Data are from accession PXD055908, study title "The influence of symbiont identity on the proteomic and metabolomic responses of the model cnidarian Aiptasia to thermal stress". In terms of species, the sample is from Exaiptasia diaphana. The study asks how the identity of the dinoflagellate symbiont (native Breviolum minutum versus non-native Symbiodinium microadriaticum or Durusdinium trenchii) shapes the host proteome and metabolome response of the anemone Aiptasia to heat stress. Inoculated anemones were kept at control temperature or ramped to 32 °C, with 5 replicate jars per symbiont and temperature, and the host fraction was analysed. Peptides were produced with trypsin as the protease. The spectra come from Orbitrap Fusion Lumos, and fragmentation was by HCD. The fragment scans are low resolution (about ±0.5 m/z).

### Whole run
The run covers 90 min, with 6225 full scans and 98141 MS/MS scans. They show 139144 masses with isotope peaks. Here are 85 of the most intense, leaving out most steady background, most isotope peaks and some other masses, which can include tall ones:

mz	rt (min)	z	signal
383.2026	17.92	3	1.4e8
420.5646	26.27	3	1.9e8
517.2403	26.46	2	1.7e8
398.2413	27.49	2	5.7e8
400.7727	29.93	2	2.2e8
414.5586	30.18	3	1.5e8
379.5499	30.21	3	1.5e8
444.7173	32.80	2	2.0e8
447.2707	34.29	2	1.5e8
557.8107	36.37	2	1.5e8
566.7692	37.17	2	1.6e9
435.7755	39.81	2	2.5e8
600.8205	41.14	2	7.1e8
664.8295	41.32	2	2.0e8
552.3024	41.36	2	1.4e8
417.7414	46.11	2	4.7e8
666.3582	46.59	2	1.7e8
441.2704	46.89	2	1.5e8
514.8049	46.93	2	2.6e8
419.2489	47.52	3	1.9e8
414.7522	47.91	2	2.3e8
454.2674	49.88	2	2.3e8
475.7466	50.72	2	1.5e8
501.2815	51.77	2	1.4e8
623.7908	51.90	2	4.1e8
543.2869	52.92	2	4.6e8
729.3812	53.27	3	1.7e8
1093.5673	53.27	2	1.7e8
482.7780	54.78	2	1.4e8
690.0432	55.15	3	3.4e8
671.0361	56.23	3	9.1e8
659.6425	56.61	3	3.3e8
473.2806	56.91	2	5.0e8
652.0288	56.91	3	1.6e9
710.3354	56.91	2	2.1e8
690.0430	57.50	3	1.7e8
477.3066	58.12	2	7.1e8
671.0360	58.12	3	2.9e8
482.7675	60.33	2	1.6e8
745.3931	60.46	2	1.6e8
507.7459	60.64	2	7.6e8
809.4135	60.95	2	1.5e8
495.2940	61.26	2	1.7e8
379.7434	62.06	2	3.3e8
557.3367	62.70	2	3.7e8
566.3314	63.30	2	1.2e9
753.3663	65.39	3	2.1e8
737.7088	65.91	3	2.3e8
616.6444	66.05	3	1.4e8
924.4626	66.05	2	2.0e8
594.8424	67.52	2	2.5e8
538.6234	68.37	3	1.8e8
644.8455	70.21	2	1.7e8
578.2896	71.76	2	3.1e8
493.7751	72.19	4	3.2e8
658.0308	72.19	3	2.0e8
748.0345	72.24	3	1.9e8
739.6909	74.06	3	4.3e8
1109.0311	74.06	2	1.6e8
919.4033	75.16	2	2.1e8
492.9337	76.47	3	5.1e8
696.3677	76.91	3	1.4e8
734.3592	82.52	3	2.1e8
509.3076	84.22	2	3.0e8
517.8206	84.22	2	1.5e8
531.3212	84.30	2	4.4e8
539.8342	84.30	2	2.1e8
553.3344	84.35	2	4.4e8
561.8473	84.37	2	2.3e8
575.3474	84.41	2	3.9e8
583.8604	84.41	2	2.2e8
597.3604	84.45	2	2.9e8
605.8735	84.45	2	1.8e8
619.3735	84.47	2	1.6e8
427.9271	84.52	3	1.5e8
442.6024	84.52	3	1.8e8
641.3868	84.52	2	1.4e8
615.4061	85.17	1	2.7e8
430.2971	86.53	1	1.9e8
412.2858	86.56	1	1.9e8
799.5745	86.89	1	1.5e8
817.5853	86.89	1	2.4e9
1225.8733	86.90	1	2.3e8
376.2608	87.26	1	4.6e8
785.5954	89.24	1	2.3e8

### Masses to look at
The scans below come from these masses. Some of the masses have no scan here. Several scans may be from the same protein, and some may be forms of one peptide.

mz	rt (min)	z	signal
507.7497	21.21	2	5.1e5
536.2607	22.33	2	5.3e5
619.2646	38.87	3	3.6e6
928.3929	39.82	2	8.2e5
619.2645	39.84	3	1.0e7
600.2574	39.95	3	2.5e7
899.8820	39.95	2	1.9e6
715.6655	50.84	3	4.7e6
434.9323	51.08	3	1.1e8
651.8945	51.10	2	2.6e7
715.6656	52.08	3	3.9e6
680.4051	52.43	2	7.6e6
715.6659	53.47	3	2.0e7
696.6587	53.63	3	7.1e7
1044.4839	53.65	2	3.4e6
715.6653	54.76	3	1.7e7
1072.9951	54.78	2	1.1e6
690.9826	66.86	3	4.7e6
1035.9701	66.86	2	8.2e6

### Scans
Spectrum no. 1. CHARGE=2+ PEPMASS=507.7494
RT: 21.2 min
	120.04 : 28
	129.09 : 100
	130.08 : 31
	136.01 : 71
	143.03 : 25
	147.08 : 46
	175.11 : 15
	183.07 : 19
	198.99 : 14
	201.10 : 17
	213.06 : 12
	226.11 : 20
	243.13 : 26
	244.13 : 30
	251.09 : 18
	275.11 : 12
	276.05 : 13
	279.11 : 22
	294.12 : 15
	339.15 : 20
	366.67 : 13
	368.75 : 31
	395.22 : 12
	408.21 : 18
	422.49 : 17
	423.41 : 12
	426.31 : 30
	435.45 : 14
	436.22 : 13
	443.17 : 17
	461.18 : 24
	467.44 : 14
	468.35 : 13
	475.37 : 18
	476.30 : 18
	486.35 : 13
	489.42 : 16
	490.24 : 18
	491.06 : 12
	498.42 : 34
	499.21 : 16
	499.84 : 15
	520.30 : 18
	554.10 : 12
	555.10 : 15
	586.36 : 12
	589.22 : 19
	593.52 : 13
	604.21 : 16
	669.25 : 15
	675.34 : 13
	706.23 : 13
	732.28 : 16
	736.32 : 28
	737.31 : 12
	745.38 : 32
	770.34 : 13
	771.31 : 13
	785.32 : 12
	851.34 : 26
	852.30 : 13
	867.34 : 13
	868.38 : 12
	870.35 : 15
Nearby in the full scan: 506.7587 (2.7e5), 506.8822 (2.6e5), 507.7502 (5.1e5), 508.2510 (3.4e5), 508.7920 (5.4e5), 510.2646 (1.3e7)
Annotation:
120.04	imm F
129.09	y1-H2O
147.08	y1
243.13	y2-H2O
244.13	y2-NH3
251.09	a2
279.11	b2
368.75	y6(2+)
408.21	b3-H2O
426.31	y7(2+) or b3
443.17	y4-H2O
461.18	y4
498.42	p-H2O(2+)
589.22	y5
736.32	y6 or b6-H2O
851.34	y7
852.30	y7+i
Candidate peptides:
* YDFKEANK, 95%
Protein: ZP domain-containing protein (A0A913XQT1)

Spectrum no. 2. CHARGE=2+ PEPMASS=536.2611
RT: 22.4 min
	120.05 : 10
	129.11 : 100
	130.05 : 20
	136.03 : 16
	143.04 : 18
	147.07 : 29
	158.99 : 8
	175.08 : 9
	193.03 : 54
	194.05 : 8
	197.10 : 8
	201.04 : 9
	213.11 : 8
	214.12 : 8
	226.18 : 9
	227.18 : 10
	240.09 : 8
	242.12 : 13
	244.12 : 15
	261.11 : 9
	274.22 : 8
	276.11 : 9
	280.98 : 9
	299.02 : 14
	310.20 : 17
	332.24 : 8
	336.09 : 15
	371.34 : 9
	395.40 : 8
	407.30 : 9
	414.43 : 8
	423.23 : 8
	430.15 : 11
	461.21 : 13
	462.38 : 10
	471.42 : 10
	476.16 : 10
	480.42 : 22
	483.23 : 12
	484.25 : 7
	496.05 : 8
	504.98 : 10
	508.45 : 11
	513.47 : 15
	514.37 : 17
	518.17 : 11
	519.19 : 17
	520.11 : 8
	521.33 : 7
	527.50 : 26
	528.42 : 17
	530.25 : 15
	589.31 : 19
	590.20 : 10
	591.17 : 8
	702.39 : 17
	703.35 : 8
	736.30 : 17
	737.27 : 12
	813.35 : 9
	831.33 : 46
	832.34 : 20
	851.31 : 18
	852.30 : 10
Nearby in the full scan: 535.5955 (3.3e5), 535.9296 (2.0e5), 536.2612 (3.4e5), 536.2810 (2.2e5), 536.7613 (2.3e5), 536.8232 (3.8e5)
Compared with scan 1, this peptide measures about 57.02 Da heavier. The peaks in common include scan 1's y1, y4, y5 and y7. Moved by the same mass: scan 1's b2 to 336.09.
Annotation:
120.05	imm F
129.11	y1-H2O
136.03	imm Y
147.07	y1
193.03	a1
244.12	y2-NH3
261.11	y2
332.24	y3
336.09	b2
461.21	y4
483.23	b3
527.50	p-H2O(2+)
589.31	y5
736.30	y6
851.31	y7
852.30	y7+i
Candidate peptides:
* [+57.0215]-YDFKEANK, 85%
Protein: ZP domain-containing protein (A0A913XQT1)

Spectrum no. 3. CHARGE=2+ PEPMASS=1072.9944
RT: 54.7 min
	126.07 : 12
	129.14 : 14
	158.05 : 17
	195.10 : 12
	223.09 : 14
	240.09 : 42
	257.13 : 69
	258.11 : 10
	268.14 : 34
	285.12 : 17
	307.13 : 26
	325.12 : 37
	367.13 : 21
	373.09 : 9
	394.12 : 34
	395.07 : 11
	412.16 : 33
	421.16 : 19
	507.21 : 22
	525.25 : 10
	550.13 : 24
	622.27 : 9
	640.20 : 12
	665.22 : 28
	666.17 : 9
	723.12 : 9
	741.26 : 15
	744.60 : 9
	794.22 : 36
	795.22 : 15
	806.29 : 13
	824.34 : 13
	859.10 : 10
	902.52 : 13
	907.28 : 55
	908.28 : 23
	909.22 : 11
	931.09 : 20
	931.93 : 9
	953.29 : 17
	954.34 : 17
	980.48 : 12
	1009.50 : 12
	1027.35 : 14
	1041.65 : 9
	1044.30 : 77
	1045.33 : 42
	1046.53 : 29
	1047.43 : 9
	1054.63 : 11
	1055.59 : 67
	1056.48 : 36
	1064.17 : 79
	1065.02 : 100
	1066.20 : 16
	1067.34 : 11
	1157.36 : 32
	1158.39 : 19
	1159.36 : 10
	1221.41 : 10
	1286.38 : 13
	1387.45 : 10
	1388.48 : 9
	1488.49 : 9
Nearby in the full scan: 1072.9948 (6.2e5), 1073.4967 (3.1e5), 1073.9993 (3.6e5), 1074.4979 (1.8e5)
Annotation:
158.05	a1
257.13	a2
268.14	b2-NH3
285.12	b2
307.13	y2
325.12	b3-NH3
412.16	b4-NH3
421.16	y3
525.25	b5-NH3
550.13	y4
640.20	b6-NH3
665.22	y5
666.17	y5+i
741.26	b7-NH3
794.22	y6
795.22	y6+i
859.10	y14(2+)
902.52	y15(2+)
907.28	y7
908.28	y7+i
931.09	y16(2+)
980.48	y17(2+)
1027.35	y8-NH3
1044.30	y8
1045.33	y8+i
1064.17	p-H2O(2+)
1157.36	y9
1158.39	y9+i
1221.41	b11-NH3
1286.38	y10
1387.45	y11
1388.48	y11+i
1488.49	y12
Candidate peptides:
* [+57.0215]-QVGSLDTTELHLEDENC[+57.0215]K, 35%
Protein: ZP domain-containing protein (A0A913XQT1), if the peptide is right

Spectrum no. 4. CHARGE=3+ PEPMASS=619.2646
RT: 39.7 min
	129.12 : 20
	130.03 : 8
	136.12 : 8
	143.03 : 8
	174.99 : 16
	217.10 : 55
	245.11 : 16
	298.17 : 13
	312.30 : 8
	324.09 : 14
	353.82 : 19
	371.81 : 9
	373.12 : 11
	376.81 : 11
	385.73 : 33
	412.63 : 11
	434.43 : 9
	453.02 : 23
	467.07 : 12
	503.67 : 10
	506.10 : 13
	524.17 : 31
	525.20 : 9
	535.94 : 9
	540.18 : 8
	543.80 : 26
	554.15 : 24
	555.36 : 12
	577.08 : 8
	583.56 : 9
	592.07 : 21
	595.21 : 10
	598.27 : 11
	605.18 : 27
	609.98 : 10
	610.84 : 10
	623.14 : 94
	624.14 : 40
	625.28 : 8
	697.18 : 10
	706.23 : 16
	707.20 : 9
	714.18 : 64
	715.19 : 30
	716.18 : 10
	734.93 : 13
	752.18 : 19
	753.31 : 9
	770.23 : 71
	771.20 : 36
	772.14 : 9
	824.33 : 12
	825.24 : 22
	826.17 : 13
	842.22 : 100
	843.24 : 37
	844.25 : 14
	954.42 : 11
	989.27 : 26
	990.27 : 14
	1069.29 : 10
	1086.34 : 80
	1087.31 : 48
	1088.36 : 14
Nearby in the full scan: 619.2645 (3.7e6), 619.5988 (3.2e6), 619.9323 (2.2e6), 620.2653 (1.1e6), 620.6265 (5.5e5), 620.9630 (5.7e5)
Annotation:
136.12	imm Y
174.99	y1
312.30	b5(2+)
324.09	b2
385.73	b6(2+)
453.02	b3
467.07	y3
506.10	b4-H2O
524.17	b4
525.20	b4+i
543.80	y8(2+)
554.15	y4
595.21	a5
605.18	b5-H2O
623.14	b5
624.14	b5+i
697.18	y5-NH3
714.18	y5
715.19	y5+i
752.18	b6-H2O
753.31	b6-H2O+i
770.23	b6
771.20	b6+i
825.24	y6-NH3
826.17	y6-NH3+i
842.22	y6
843.24	y6+i
989.27	y7
990.27	y7+i
1069.29	y8-NH3
1086.34	y8
1087.31	y8+i
Candidate peptides:
* EH[+57.0215]EAVM[+15.9949]PFQC[+57.0215]SYER, 55%
* E[+57.0215]HEAVM[+15.9949]PFQC[+57.0215]SYER, 15%
Protein: ZP domain-containing protein (A0A913XQT1), if the peptide is right

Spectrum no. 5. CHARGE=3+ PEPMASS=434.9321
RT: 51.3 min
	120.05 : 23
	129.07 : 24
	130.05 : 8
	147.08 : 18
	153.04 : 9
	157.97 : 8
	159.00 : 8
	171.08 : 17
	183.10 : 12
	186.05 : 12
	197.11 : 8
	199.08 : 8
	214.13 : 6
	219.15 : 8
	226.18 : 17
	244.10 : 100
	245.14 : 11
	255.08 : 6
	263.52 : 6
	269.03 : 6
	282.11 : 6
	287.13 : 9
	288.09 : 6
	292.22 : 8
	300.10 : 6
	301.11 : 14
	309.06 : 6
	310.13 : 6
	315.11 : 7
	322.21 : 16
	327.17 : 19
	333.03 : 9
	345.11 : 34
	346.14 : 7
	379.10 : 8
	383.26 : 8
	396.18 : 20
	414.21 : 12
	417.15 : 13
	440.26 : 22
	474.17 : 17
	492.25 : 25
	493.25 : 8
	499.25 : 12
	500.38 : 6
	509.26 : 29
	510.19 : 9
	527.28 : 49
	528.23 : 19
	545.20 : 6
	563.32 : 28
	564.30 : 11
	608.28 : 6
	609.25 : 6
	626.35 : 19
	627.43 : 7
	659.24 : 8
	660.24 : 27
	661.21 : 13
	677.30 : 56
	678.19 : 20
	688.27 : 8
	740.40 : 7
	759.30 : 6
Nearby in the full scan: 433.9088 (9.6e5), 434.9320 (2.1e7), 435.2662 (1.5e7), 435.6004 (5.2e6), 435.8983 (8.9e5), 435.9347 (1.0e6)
Annotation:
120.05	imm F
129.07	y1-H2O
147.08	y1
244.10	y2
282.11	y5(2+)
327.17	b3
345.11	y3
440.26	b4
474.17	y4-H2O
492.25	y4
493.25	y4+i
509.26	b5-H2O
510.19	b5-H2O+i
527.28	b5
528.23	b5+i
545.20	y5-H2O
563.32	y5
564.30	y5+i
626.35	b6
627.43	b6+i
659.24	y6-H2O
660.24	y6-NH3
661.21	y6-NH3+i
677.30	y6
678.19	y6+i
740.40	b7
759.30	y7-NH3
Candidate peptides:
* KVVLSVNAFTPK, 99%
Protein: ZP domain-containing protein (A0A913XQT1)

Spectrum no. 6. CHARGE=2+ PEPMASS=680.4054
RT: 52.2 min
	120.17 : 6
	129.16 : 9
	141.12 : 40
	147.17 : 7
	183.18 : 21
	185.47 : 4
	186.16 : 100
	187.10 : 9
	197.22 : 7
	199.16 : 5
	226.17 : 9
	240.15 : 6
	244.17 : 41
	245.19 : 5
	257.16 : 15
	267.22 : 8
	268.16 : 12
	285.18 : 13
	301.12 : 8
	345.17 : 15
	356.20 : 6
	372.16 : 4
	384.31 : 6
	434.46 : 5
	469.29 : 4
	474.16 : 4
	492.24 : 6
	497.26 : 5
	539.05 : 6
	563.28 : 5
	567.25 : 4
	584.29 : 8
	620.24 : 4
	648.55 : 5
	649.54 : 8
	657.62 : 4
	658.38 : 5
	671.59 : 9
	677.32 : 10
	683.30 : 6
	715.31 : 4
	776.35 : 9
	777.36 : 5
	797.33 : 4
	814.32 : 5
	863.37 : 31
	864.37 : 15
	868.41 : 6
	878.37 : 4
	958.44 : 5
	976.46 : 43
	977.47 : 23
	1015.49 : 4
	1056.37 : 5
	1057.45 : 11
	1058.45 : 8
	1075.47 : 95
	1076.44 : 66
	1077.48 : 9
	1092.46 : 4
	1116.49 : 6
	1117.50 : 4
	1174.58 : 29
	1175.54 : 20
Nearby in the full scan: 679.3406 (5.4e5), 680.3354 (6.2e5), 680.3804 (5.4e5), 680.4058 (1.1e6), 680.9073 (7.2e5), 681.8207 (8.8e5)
Compared with scan 5, the neutral mass is about 57.02 Da heavier. Recurring here: scan 5's y1, y2, y3, y4, y5 and y6. Moved by the same mass: that scan's b3 to 384.31, b4 to 497.26, b5 to 584.29, b6 to 683.30, b7 to 797.33.
Annotation:
120.17	imm F
147.17	y1
186.16	b1
226.17	y2-H2O
244.17	y2
257.16	a2
267.22	b2-H2O
268.16	b2-NH3
285.18	b2
345.17	y3
356.20	a3
384.31	b3
469.29	a4
474.16	y4-H2O
492.24	y4
497.26	b4
563.28	y5
567.25	b5-NH3
584.29	b5
671.59	p-H2O(2+)
677.32	y6
683.30	b6
776.35	y7
777.36	y7+i
797.33	b7
863.37	y8
864.37	y8+i
868.41	b8
958.44	y9-H2O
976.46	y9
977.47	y9+i
1015.49	b9
1075.47	y10
1076.44	y10+i
1116.49	b10
1117.50	b10+i
1174.58	y11
1175.54	y11+i
Candidate peptides:
* [+57.0215]-KVVLSVNAFTPK, 70%
* K[+57.0215]VVLSVNAFTPK, 20%
Protein: ZP domain-containing protein (A0A913XQT1)

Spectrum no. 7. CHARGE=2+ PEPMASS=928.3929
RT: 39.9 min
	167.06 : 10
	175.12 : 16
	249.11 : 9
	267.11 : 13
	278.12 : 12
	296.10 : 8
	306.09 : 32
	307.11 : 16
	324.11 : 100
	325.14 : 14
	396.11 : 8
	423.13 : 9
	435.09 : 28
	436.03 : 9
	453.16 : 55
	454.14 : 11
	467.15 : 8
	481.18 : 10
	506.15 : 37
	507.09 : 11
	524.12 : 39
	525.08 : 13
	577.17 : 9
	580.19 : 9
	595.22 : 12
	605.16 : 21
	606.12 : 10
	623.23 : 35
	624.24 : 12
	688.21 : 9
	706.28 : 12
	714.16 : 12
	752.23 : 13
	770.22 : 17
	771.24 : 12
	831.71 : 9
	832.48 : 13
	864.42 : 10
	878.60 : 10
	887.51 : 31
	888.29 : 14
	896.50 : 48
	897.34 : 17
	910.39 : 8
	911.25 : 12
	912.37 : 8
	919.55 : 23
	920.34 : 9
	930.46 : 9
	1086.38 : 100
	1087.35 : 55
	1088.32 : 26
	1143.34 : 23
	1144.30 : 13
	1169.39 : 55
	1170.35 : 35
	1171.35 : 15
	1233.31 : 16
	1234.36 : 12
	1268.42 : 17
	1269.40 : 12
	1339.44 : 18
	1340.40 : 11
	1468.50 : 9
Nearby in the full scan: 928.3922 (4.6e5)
Annotation:
175.12	y1
296.10	a2
306.09	b2-H2O
324.11	b2
435.09	b3-H2O
436.03	b3-H2O+i
453.16	b3
454.14	b3+i
467.15	y3
506.15	b4-H2O
507.09	b4-H2O+i
524.12	b4
525.08	b4+i
595.22	a5
605.16	b5-H2O
606.12	b5-H2O+i
623.23	b5
624.24	b5+i
714.16	y5
752.23	b6-H2O
770.22	b6
919.55	p-H2O(2+)
1086.38	y8
1087.35	y8+i
1233.31	y9
1234.36	y9+i
Candidate peptides:
* [+57.0215]-EHEAVM[+15.9949]PFQC[+57.0215]SYER, 35%
* EH[+57.0215]EAVM[+15.9949]PFQC[+57.0215]SYER, 30%
* E[+57.0215]HEAVM[+15.9949]PFQC[+57.0215]SYER, 10%
Protein: ZP domain-containing protein (A0A913XQT1), if the peptide is right

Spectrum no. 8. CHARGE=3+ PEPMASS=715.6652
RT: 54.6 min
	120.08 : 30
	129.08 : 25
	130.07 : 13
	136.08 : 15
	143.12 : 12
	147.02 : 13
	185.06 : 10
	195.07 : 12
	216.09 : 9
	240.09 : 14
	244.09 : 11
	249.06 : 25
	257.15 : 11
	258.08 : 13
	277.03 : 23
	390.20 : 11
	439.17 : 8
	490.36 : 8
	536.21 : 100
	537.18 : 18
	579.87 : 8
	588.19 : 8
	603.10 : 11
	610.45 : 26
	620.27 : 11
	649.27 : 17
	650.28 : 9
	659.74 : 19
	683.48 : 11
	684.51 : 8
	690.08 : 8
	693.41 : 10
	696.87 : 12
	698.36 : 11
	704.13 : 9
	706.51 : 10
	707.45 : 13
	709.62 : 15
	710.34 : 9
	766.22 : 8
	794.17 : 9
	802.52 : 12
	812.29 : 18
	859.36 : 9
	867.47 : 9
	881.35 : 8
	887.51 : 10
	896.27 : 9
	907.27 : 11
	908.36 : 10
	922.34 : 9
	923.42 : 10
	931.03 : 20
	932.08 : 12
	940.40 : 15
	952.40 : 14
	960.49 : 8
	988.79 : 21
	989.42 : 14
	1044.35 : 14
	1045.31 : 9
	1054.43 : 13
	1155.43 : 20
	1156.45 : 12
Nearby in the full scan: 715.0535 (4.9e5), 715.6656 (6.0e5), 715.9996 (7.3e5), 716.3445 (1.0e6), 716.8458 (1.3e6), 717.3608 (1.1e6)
Annotation:
129.08	y1-H2O
147.02	y1
257.15	a2
709.62	p-H2O(3+)
794.17	y6
802.52	y13(2+)
859.36	b8
907.27	y7
931.03	y16(2+)
1044.35	y8
1045.31	y8+i
Candidate peptides:
* [+57.0215]-QVGSLDTTELHLEDENC[+57.0215]K, 35%
Protein: ZP domain-containing protein (A0A913XQT1), if the peptide is right

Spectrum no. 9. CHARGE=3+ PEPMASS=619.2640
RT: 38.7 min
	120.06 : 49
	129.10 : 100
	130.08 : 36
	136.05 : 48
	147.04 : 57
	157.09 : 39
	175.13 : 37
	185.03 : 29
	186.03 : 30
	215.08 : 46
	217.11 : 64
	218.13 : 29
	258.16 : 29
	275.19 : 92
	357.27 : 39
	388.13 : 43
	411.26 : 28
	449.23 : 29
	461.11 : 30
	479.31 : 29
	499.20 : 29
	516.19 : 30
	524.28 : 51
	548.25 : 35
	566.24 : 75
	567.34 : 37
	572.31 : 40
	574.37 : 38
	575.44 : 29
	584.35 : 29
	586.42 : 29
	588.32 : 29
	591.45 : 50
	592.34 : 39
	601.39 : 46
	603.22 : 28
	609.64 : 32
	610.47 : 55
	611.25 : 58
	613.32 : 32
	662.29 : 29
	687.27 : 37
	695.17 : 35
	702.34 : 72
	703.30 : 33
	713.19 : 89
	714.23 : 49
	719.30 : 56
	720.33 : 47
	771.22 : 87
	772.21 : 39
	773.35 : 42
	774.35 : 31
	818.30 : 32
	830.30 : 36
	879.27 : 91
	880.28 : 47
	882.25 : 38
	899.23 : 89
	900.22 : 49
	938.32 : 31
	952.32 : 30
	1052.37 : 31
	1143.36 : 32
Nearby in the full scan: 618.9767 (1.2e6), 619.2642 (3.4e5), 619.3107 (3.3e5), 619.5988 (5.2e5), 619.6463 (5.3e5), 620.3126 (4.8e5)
Annotation:
120.06	imm F
136.05	imm Y
157.09	y1-H2O
175.13	y1
357.27	b6(2+)
449.23	b4-H2O
479.31	b8(2+)
524.28	y3
566.24	b5
567.34	b5+i
572.31	y8(2+)
611.25	y4
613.32	p-H2O(3+)
695.17	y10(2+)
713.19	b6
714.23	b6+i
771.22	y5
772.21	y5+i
899.23	y6
900.22	y6+i
1143.36	y8
Candidate peptides:
* EHEAVM[+15.9949]PFQC[+57.0215]SYE[+57.0215]R, 70%
Protein: ZP domain-containing protein (A0A913XQT1), if the peptide is right

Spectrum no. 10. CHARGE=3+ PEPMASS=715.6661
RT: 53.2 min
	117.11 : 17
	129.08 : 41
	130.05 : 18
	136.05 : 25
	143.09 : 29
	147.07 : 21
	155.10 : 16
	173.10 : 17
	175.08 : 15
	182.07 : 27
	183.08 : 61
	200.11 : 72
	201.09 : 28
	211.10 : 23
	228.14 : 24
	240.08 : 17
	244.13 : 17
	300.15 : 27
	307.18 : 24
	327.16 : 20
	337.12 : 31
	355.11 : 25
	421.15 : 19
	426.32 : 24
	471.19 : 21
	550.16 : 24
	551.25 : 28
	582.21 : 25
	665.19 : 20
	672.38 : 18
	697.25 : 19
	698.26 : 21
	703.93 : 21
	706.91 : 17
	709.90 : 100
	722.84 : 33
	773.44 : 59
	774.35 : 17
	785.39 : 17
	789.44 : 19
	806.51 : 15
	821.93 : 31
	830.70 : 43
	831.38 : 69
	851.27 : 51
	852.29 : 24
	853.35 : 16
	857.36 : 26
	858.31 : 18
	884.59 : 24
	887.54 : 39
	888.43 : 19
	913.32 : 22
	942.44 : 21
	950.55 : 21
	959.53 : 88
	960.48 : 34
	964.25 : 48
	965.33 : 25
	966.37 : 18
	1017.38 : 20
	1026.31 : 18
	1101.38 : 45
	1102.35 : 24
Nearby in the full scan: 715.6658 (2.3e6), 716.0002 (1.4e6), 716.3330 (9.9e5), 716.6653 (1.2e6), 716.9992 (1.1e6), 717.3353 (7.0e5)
Annotation:
129.08	y1-H2O
147.07	y1
200.11	a2
211.10	b2-NH3 or y3(2+)
228.14	b2
307.18	y2
355.11	b4-NH3
421.15	y3
426.32	y6(2+)
550.16	y4
551.25	y8(2+)
582.21	b6-H2O or b11-H2O(2+)
665.19	y5
672.38	y10(2+)
709.90	p-H2O(3+)
722.84	y11(2+)
773.44	y12(2+)
785.39	b8-NH3
789.44	b14-H2O(2+)
830.70	y13(2+)
851.27	y6
852.29	y6+i
887.54	y14(2+)
913.32	b9-H2O
959.53	y16(2+)
964.25	y7
965.33	y7+i
1101.38	y8
1102.35	y8+i
Candidate peptides:
* QVGSLDTTELHLE[+57.0215]DENC[+57.0215]K, 80%
* QVGSLDTTELHLED[+57.0215]ENC[+57.0215]K, 5%
Protein: ZP domain-containing protein (A0A913XQT1)

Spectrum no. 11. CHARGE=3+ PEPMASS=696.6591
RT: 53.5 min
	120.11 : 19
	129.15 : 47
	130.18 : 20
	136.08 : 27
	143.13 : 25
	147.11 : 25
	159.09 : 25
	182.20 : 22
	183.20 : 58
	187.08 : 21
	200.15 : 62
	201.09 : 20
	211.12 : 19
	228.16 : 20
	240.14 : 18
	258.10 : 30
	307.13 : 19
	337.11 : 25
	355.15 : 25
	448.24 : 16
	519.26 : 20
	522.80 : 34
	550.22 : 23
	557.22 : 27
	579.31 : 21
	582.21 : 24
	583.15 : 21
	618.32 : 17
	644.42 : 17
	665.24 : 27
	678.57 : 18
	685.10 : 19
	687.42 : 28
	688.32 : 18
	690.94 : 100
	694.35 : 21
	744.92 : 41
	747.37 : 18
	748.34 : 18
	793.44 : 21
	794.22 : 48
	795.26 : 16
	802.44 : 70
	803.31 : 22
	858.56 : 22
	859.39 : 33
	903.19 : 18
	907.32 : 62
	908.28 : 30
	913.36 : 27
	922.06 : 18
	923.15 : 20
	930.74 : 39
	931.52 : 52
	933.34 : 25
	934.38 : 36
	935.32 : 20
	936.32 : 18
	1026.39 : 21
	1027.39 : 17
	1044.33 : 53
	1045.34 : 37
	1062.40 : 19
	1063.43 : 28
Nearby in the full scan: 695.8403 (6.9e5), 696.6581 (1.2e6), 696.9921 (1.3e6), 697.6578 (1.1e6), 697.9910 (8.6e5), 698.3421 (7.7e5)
Annotation:
129.15	y1-H2O
147.11	y1
200.15	a2
211.12	b2-NH3 or y3(2+)
228.16	b2
307.13	y2
355.15	b4-NH3
522.80	b10(2+)
550.22	y4
579.31	y9(2+)
582.21	b6-H2O or b11-H2O(2+)
665.24	y5
690.94	p-H2O(3+)
694.35	y11(2+)
744.92	y12(2+)
794.22	y6
795.26	y6+i
802.44	b8 or y13(2+)
859.39	y14(2+)
907.32	y7
908.28	y7+i
913.36	b9-H2O
930.74	y16(2+)
1026.39	y8-H2O or b10-H2O
1044.33	y8
1045.34	y8+i
Candidate peptides:
* QVGSLDTTELHLEDENC[+57.0215]K, 99%
Protein: ZP domain-containing protein (A0A913XQT1)

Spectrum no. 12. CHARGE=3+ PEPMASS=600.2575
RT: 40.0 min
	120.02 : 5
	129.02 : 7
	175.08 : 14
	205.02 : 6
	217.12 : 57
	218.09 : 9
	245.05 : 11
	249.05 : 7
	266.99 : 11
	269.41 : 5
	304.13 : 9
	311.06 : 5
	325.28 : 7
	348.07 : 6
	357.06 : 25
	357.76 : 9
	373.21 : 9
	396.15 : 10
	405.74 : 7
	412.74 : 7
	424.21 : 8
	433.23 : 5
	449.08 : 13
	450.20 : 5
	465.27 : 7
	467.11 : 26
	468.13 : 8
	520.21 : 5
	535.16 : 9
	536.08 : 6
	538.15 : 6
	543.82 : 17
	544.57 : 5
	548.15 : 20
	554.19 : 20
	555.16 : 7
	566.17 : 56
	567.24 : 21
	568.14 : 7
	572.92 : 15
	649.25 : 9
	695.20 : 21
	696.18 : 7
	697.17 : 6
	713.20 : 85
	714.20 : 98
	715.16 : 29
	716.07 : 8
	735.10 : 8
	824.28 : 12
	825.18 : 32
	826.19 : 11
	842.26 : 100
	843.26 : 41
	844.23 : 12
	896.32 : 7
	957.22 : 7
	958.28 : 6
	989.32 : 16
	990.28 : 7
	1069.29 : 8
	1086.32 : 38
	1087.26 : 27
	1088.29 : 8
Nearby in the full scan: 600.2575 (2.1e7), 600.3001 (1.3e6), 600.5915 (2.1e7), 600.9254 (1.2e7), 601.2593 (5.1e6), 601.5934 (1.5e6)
Annotation:
120.02	imm F
175.08	y1
249.05	b2-H2O
266.99	b2
304.13	y2
357.06	b6(2+)
357.76	y5(2+)
396.15	b3
405.74	b7(2+)
449.08	b4-H2O or y3-H2O
467.11	y3 or b4
538.15	a5
543.82	y8(2+)
548.15	b5-H2O
554.19	y4
555.16	y4+i
566.17	b5
567.24	b5+i
695.20	b6-H2O
713.20	b6
714.20	y5
715.16	y5+i
824.28	y6-H2O
842.26	y6
843.26	y6+i
957.22	b8
989.32	y7
990.28	y7+i
1086.32	y8
1087.26	y8+i
Candidate peptides:
* EHEAVM[+15.9949]PFQC[+57.0215]SYER, 99%
Protein: ZP domain-containing protein (A0A913XQT1)

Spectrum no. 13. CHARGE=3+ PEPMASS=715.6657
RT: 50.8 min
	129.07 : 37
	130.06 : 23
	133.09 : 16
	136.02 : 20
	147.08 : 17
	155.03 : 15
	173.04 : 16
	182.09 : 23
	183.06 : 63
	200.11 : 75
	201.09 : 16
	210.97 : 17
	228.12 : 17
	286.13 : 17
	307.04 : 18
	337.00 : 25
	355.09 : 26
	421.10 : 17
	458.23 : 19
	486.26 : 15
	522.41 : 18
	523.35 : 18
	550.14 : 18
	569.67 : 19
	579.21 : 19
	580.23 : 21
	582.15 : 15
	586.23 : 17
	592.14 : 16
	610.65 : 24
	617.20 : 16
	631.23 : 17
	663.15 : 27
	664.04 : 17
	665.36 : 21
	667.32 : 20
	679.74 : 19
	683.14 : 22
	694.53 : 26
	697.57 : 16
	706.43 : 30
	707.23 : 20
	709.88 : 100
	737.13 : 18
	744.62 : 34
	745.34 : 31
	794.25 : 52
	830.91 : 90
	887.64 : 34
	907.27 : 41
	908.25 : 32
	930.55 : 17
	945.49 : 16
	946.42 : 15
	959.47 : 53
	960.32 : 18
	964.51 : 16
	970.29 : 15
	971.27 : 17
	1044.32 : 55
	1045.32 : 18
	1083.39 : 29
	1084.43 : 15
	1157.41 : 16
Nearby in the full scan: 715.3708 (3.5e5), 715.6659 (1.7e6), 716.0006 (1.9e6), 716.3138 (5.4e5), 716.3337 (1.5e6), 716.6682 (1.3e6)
Relative to scan 11, the neutral mass is about 57.02 Da heavier. The peaks in common include scan 11's y4, y5, y6, y7, y8, y9(2+), y11(2+) and y12(2+). Moved by the same mass, divided by the ion's charge: that scan's y14(2+) to 887.64, y16(2+) to 959.47.
Annotation:
129.07	y1-H2O
147.08	y1
200.11	a2
210.97	b2-NH3 or y3(2+)
228.12	b2
307.04	y2
355.09	b4-NH3
421.10	y3
550.14	y4
579.21	y9(2+)
592.14	y14(3+)
665.36	y5
694.53	y11(2+)
709.88	p-H2O(3+)
744.62	y12(2+)
794.25	y6
830.91	y13(2+)
887.64	y14(2+)
907.27	y7
959.47	y16(2+)
1044.32	y8
1045.32	y8+i
1157.41	y9
Candidate peptides:
* QVGSLD[+57.0215]TTELHLEDENC[+57.0215]K, 75%
* QVGSLDTTE[+57.0215]LHLEDENC[+57.0215]K, 15%
Protein: ZP domain-containing protein (A0A913XQT1)

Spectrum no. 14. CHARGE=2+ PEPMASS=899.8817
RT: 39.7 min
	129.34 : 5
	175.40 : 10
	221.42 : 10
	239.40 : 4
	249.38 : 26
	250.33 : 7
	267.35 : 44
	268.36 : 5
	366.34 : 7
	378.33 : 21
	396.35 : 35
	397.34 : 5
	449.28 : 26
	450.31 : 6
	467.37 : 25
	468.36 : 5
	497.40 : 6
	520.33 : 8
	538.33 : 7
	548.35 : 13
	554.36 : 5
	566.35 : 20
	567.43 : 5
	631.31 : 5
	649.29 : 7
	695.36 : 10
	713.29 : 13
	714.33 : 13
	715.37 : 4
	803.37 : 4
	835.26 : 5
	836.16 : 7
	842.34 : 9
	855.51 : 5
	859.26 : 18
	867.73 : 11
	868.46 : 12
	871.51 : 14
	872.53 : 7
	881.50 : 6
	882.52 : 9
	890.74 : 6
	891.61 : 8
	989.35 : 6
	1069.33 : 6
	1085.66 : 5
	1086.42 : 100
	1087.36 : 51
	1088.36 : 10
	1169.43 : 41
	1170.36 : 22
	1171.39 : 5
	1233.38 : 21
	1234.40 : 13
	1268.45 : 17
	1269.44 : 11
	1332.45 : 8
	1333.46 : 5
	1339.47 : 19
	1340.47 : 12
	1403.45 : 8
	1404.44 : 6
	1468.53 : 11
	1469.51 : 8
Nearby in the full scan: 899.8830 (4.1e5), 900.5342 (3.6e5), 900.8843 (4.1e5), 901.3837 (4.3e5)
Same neutral mass as scan 12, at another charge and at about the same time. Shared peaks include scan 12's b5, b6, y1, y4, y5, y6, y7 and y8.
Annotation:
175.40	y1
249.38	b2-H2O
267.35	b2
378.33	b3-H2O
396.35	b3
397.34	b3+i
449.28	b4-H2O or y3-H2O
467.37	y3 or b4
538.33	a5
548.35	b5-H2O
554.36	y4
566.35	b5
567.43	b5+i
695.36	b6-H2O
713.29	b6
714.33	y5
715.37	y5+i
842.34	y6
989.35	y7
1085.66	b9
1086.42	y8
1087.36	y8+i
1233.38	y9
1234.40	y9+i
Candidate peptides:
* EHEAVM[+15.9949]PFQC[+57.0215]SYER, 99%
Protein: ZP domain-containing protein (A0A913XQT1)

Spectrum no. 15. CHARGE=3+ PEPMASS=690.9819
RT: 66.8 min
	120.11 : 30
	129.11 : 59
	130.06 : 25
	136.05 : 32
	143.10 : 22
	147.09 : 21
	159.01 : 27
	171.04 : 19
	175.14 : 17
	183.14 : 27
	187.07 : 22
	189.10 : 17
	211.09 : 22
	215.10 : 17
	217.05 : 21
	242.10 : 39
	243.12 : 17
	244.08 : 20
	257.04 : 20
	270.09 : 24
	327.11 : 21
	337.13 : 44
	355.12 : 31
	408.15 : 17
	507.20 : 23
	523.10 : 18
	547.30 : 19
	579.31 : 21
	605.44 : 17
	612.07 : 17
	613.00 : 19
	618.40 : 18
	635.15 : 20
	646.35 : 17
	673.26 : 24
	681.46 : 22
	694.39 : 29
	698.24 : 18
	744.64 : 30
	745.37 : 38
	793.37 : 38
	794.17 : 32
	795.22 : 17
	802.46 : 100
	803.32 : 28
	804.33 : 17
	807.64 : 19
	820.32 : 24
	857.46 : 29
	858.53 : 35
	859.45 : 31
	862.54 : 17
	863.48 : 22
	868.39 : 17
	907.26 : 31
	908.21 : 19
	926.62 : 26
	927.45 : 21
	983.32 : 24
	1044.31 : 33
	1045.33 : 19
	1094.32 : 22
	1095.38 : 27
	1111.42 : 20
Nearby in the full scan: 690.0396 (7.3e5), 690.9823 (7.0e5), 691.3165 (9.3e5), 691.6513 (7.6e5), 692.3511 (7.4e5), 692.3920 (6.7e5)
Relative to scan 11, this peptide measures about 17.03 Da lighter. The peaks in common include that scan's y1, y7, y8, y9(2+), y11(2+) and y12(2+). Shifted by that mass: scan 11's b2 to 211.09.
Annotation:
129.11	y1-H2O
147.09	y1
183.14	a2
211.09	b2
327.11	a4
337.13	b4-H2O
355.12	b4
579.31	y9(2+)
694.39	y11(2+)
744.64	y12(2+)
802.46	y13(2+)
858.53	y14(2+)
907.26	y7
908.21	y7+i
1044.31	y8
1045.33	y8+i
Candidate peptides:
* [-17.0265]-QVGSLDTTELHLEDENC[+57.0215]K, 99%
Protein: ZP domain-containing protein (A0A913XQT1)

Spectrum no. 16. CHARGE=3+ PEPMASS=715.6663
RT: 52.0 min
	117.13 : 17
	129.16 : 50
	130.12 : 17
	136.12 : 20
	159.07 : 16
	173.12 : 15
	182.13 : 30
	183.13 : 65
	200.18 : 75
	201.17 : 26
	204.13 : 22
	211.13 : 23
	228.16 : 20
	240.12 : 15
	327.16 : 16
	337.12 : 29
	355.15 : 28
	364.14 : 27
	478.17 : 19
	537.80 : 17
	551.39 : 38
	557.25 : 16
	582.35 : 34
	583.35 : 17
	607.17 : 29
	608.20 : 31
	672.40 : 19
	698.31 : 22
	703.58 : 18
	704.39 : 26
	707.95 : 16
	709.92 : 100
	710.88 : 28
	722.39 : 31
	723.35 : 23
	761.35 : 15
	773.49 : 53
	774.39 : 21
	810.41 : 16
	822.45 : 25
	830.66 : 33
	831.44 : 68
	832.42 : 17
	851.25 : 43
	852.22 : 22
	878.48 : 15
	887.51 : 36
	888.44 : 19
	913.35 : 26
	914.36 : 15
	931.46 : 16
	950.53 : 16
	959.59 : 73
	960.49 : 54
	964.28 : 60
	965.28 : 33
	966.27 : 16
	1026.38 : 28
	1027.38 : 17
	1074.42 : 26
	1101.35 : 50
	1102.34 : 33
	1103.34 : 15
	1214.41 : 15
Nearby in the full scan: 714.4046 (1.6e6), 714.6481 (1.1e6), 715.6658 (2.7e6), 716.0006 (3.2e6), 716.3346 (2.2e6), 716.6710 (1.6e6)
Annotation: nothing assigned
Candidate peptides: no peptide assigned

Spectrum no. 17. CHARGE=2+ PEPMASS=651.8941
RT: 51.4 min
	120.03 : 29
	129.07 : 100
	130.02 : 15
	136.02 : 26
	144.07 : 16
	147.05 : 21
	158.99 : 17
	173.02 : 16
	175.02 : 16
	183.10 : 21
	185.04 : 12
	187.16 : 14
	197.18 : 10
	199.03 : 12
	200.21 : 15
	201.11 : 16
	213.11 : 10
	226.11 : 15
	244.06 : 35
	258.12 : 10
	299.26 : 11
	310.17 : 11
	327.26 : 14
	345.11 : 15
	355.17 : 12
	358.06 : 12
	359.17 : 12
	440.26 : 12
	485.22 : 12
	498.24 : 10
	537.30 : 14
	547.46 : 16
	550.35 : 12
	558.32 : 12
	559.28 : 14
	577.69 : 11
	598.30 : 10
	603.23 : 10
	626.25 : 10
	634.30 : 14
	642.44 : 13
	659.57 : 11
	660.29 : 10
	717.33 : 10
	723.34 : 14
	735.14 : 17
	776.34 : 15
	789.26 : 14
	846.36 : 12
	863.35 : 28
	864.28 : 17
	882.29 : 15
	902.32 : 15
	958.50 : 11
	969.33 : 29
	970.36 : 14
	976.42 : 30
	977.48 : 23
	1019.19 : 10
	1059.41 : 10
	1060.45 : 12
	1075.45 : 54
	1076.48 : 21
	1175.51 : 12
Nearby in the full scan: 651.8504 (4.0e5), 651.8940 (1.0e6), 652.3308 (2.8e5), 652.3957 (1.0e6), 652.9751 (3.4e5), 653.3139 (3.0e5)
Same neutral mass as scan 5, at another charge and at about the same time. Recurring here: scan 5's b3, b4, b6, y1, y2 and y3.
Annotation:
120.03	imm F
129.07	y1-H2O
147.05	y1
226.11	y2-H2O
244.06	y2
310.17	b3-NH3
327.26	b3
345.11	y3
440.26	b4
598.30	a6
626.25	b6
723.34	b7-NH3
776.34	y7
846.36	y8-NH3
863.35	y8
864.28	y8+i
958.50	b9
976.42	y9
977.48	y9+i
1075.45	y10
1076.48	y10+i
Candidate peptides:
* KVVLSVNAFTPK, 99%
Protein: ZP domain-containing protein (A0A913XQT1)

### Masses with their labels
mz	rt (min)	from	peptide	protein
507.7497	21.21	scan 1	YDFKEANK	ZP domain-containing protein (A0A913XQT1)
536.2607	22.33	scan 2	[+57.0215]-YDFKEANK	ZP domain-containing protein (A0A913XQT1)
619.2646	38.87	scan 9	EHEAVM[+15.9949]PFQC[+57.0215]SYE[+57.0215]R (uncertain)	ZP domain-containing protein (A0A913XQT1), if the peptide is right
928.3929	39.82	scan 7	[+57.0215]-EHEAVM[+15.9949]PFQC[+57.0215]SYER (only a guess)	ZP domain-containing protein (A0A913XQT1), if the peptide is right
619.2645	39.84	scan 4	EH[+57.0215]EAVM[+15.9949]PFQC[+57.0215]SYER (uncertain)	ZP domain-containing protein (A0A913XQT1), if the peptide is right
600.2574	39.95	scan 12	EHEAVM[+15.9949]PFQC[+57.0215]SYER	ZP domain-containing protein (A0A913XQT1)
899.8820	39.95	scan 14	EHEAVM[+15.9949]PFQC[+57.0215]SYER	ZP domain-containing protein (A0A913XQT1)
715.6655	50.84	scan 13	QVGSLD[+57.0215]TTELHLEDENC[+57.0215]K (site uncertain)	ZP domain-containing protein (A0A913XQT1)
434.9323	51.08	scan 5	KVVLSVNAFTPK	ZP domain-containing protein (A0A913XQT1)
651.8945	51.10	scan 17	KVVLSVNAFTPK	ZP domain-containing protein (A0A913XQT1)
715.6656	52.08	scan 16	unassigned	-
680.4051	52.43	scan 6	[+57.0215]-KVVLSVNAFTPK (site uncertain)	ZP domain-containing protein (A0A913XQT1)
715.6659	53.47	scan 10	QVGSLDTTELHLE[+57.0215]DENC[+57.0215]K (site uncertain)	ZP domain-containing protein (A0A913XQT1)
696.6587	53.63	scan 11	QVGSLDTTELHLEDENC[+57.0215]K	ZP domain-containing protein (A0A913XQT1)
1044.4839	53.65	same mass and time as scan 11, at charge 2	QVGSLDTTELHLEDENC[+57.0215]K	ZP domain-containing protein (A0A913XQT1)
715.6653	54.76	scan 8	[+57.0215]-QVGSLDTTELHLEDENC[+57.0215]K (only a guess)	ZP domain-containing protein (A0A913XQT1), if the peptide is right
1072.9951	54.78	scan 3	[+57.0215]-QVGSLDTTELHLEDENC[+57.0215]K (only a guess)	ZP domain-containing protein (A0A913XQT1), if the peptide is right
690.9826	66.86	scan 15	[-17.0265]-QVGSLDTTELHLEDENC[+57.0215]K	ZP domain-containing protein (A0A913XQT1)
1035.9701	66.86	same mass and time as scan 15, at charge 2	[-17.0265]-QVGSLDTTELHLEDENC[+57.0215]K	ZP domain-containing protein (A0A913XQT1)

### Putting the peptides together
- Scans 1, 2, 5, 6, 10, 11, 12, 13, 14, 15 and 17: 4 peptides of ZP domain-containing protein (A0A913XQT1). These scans cover residues 39-56, 109-134 and 230-237 of its 367 residues. Scans 3, 4, 7, 8 and 9 may belong here too.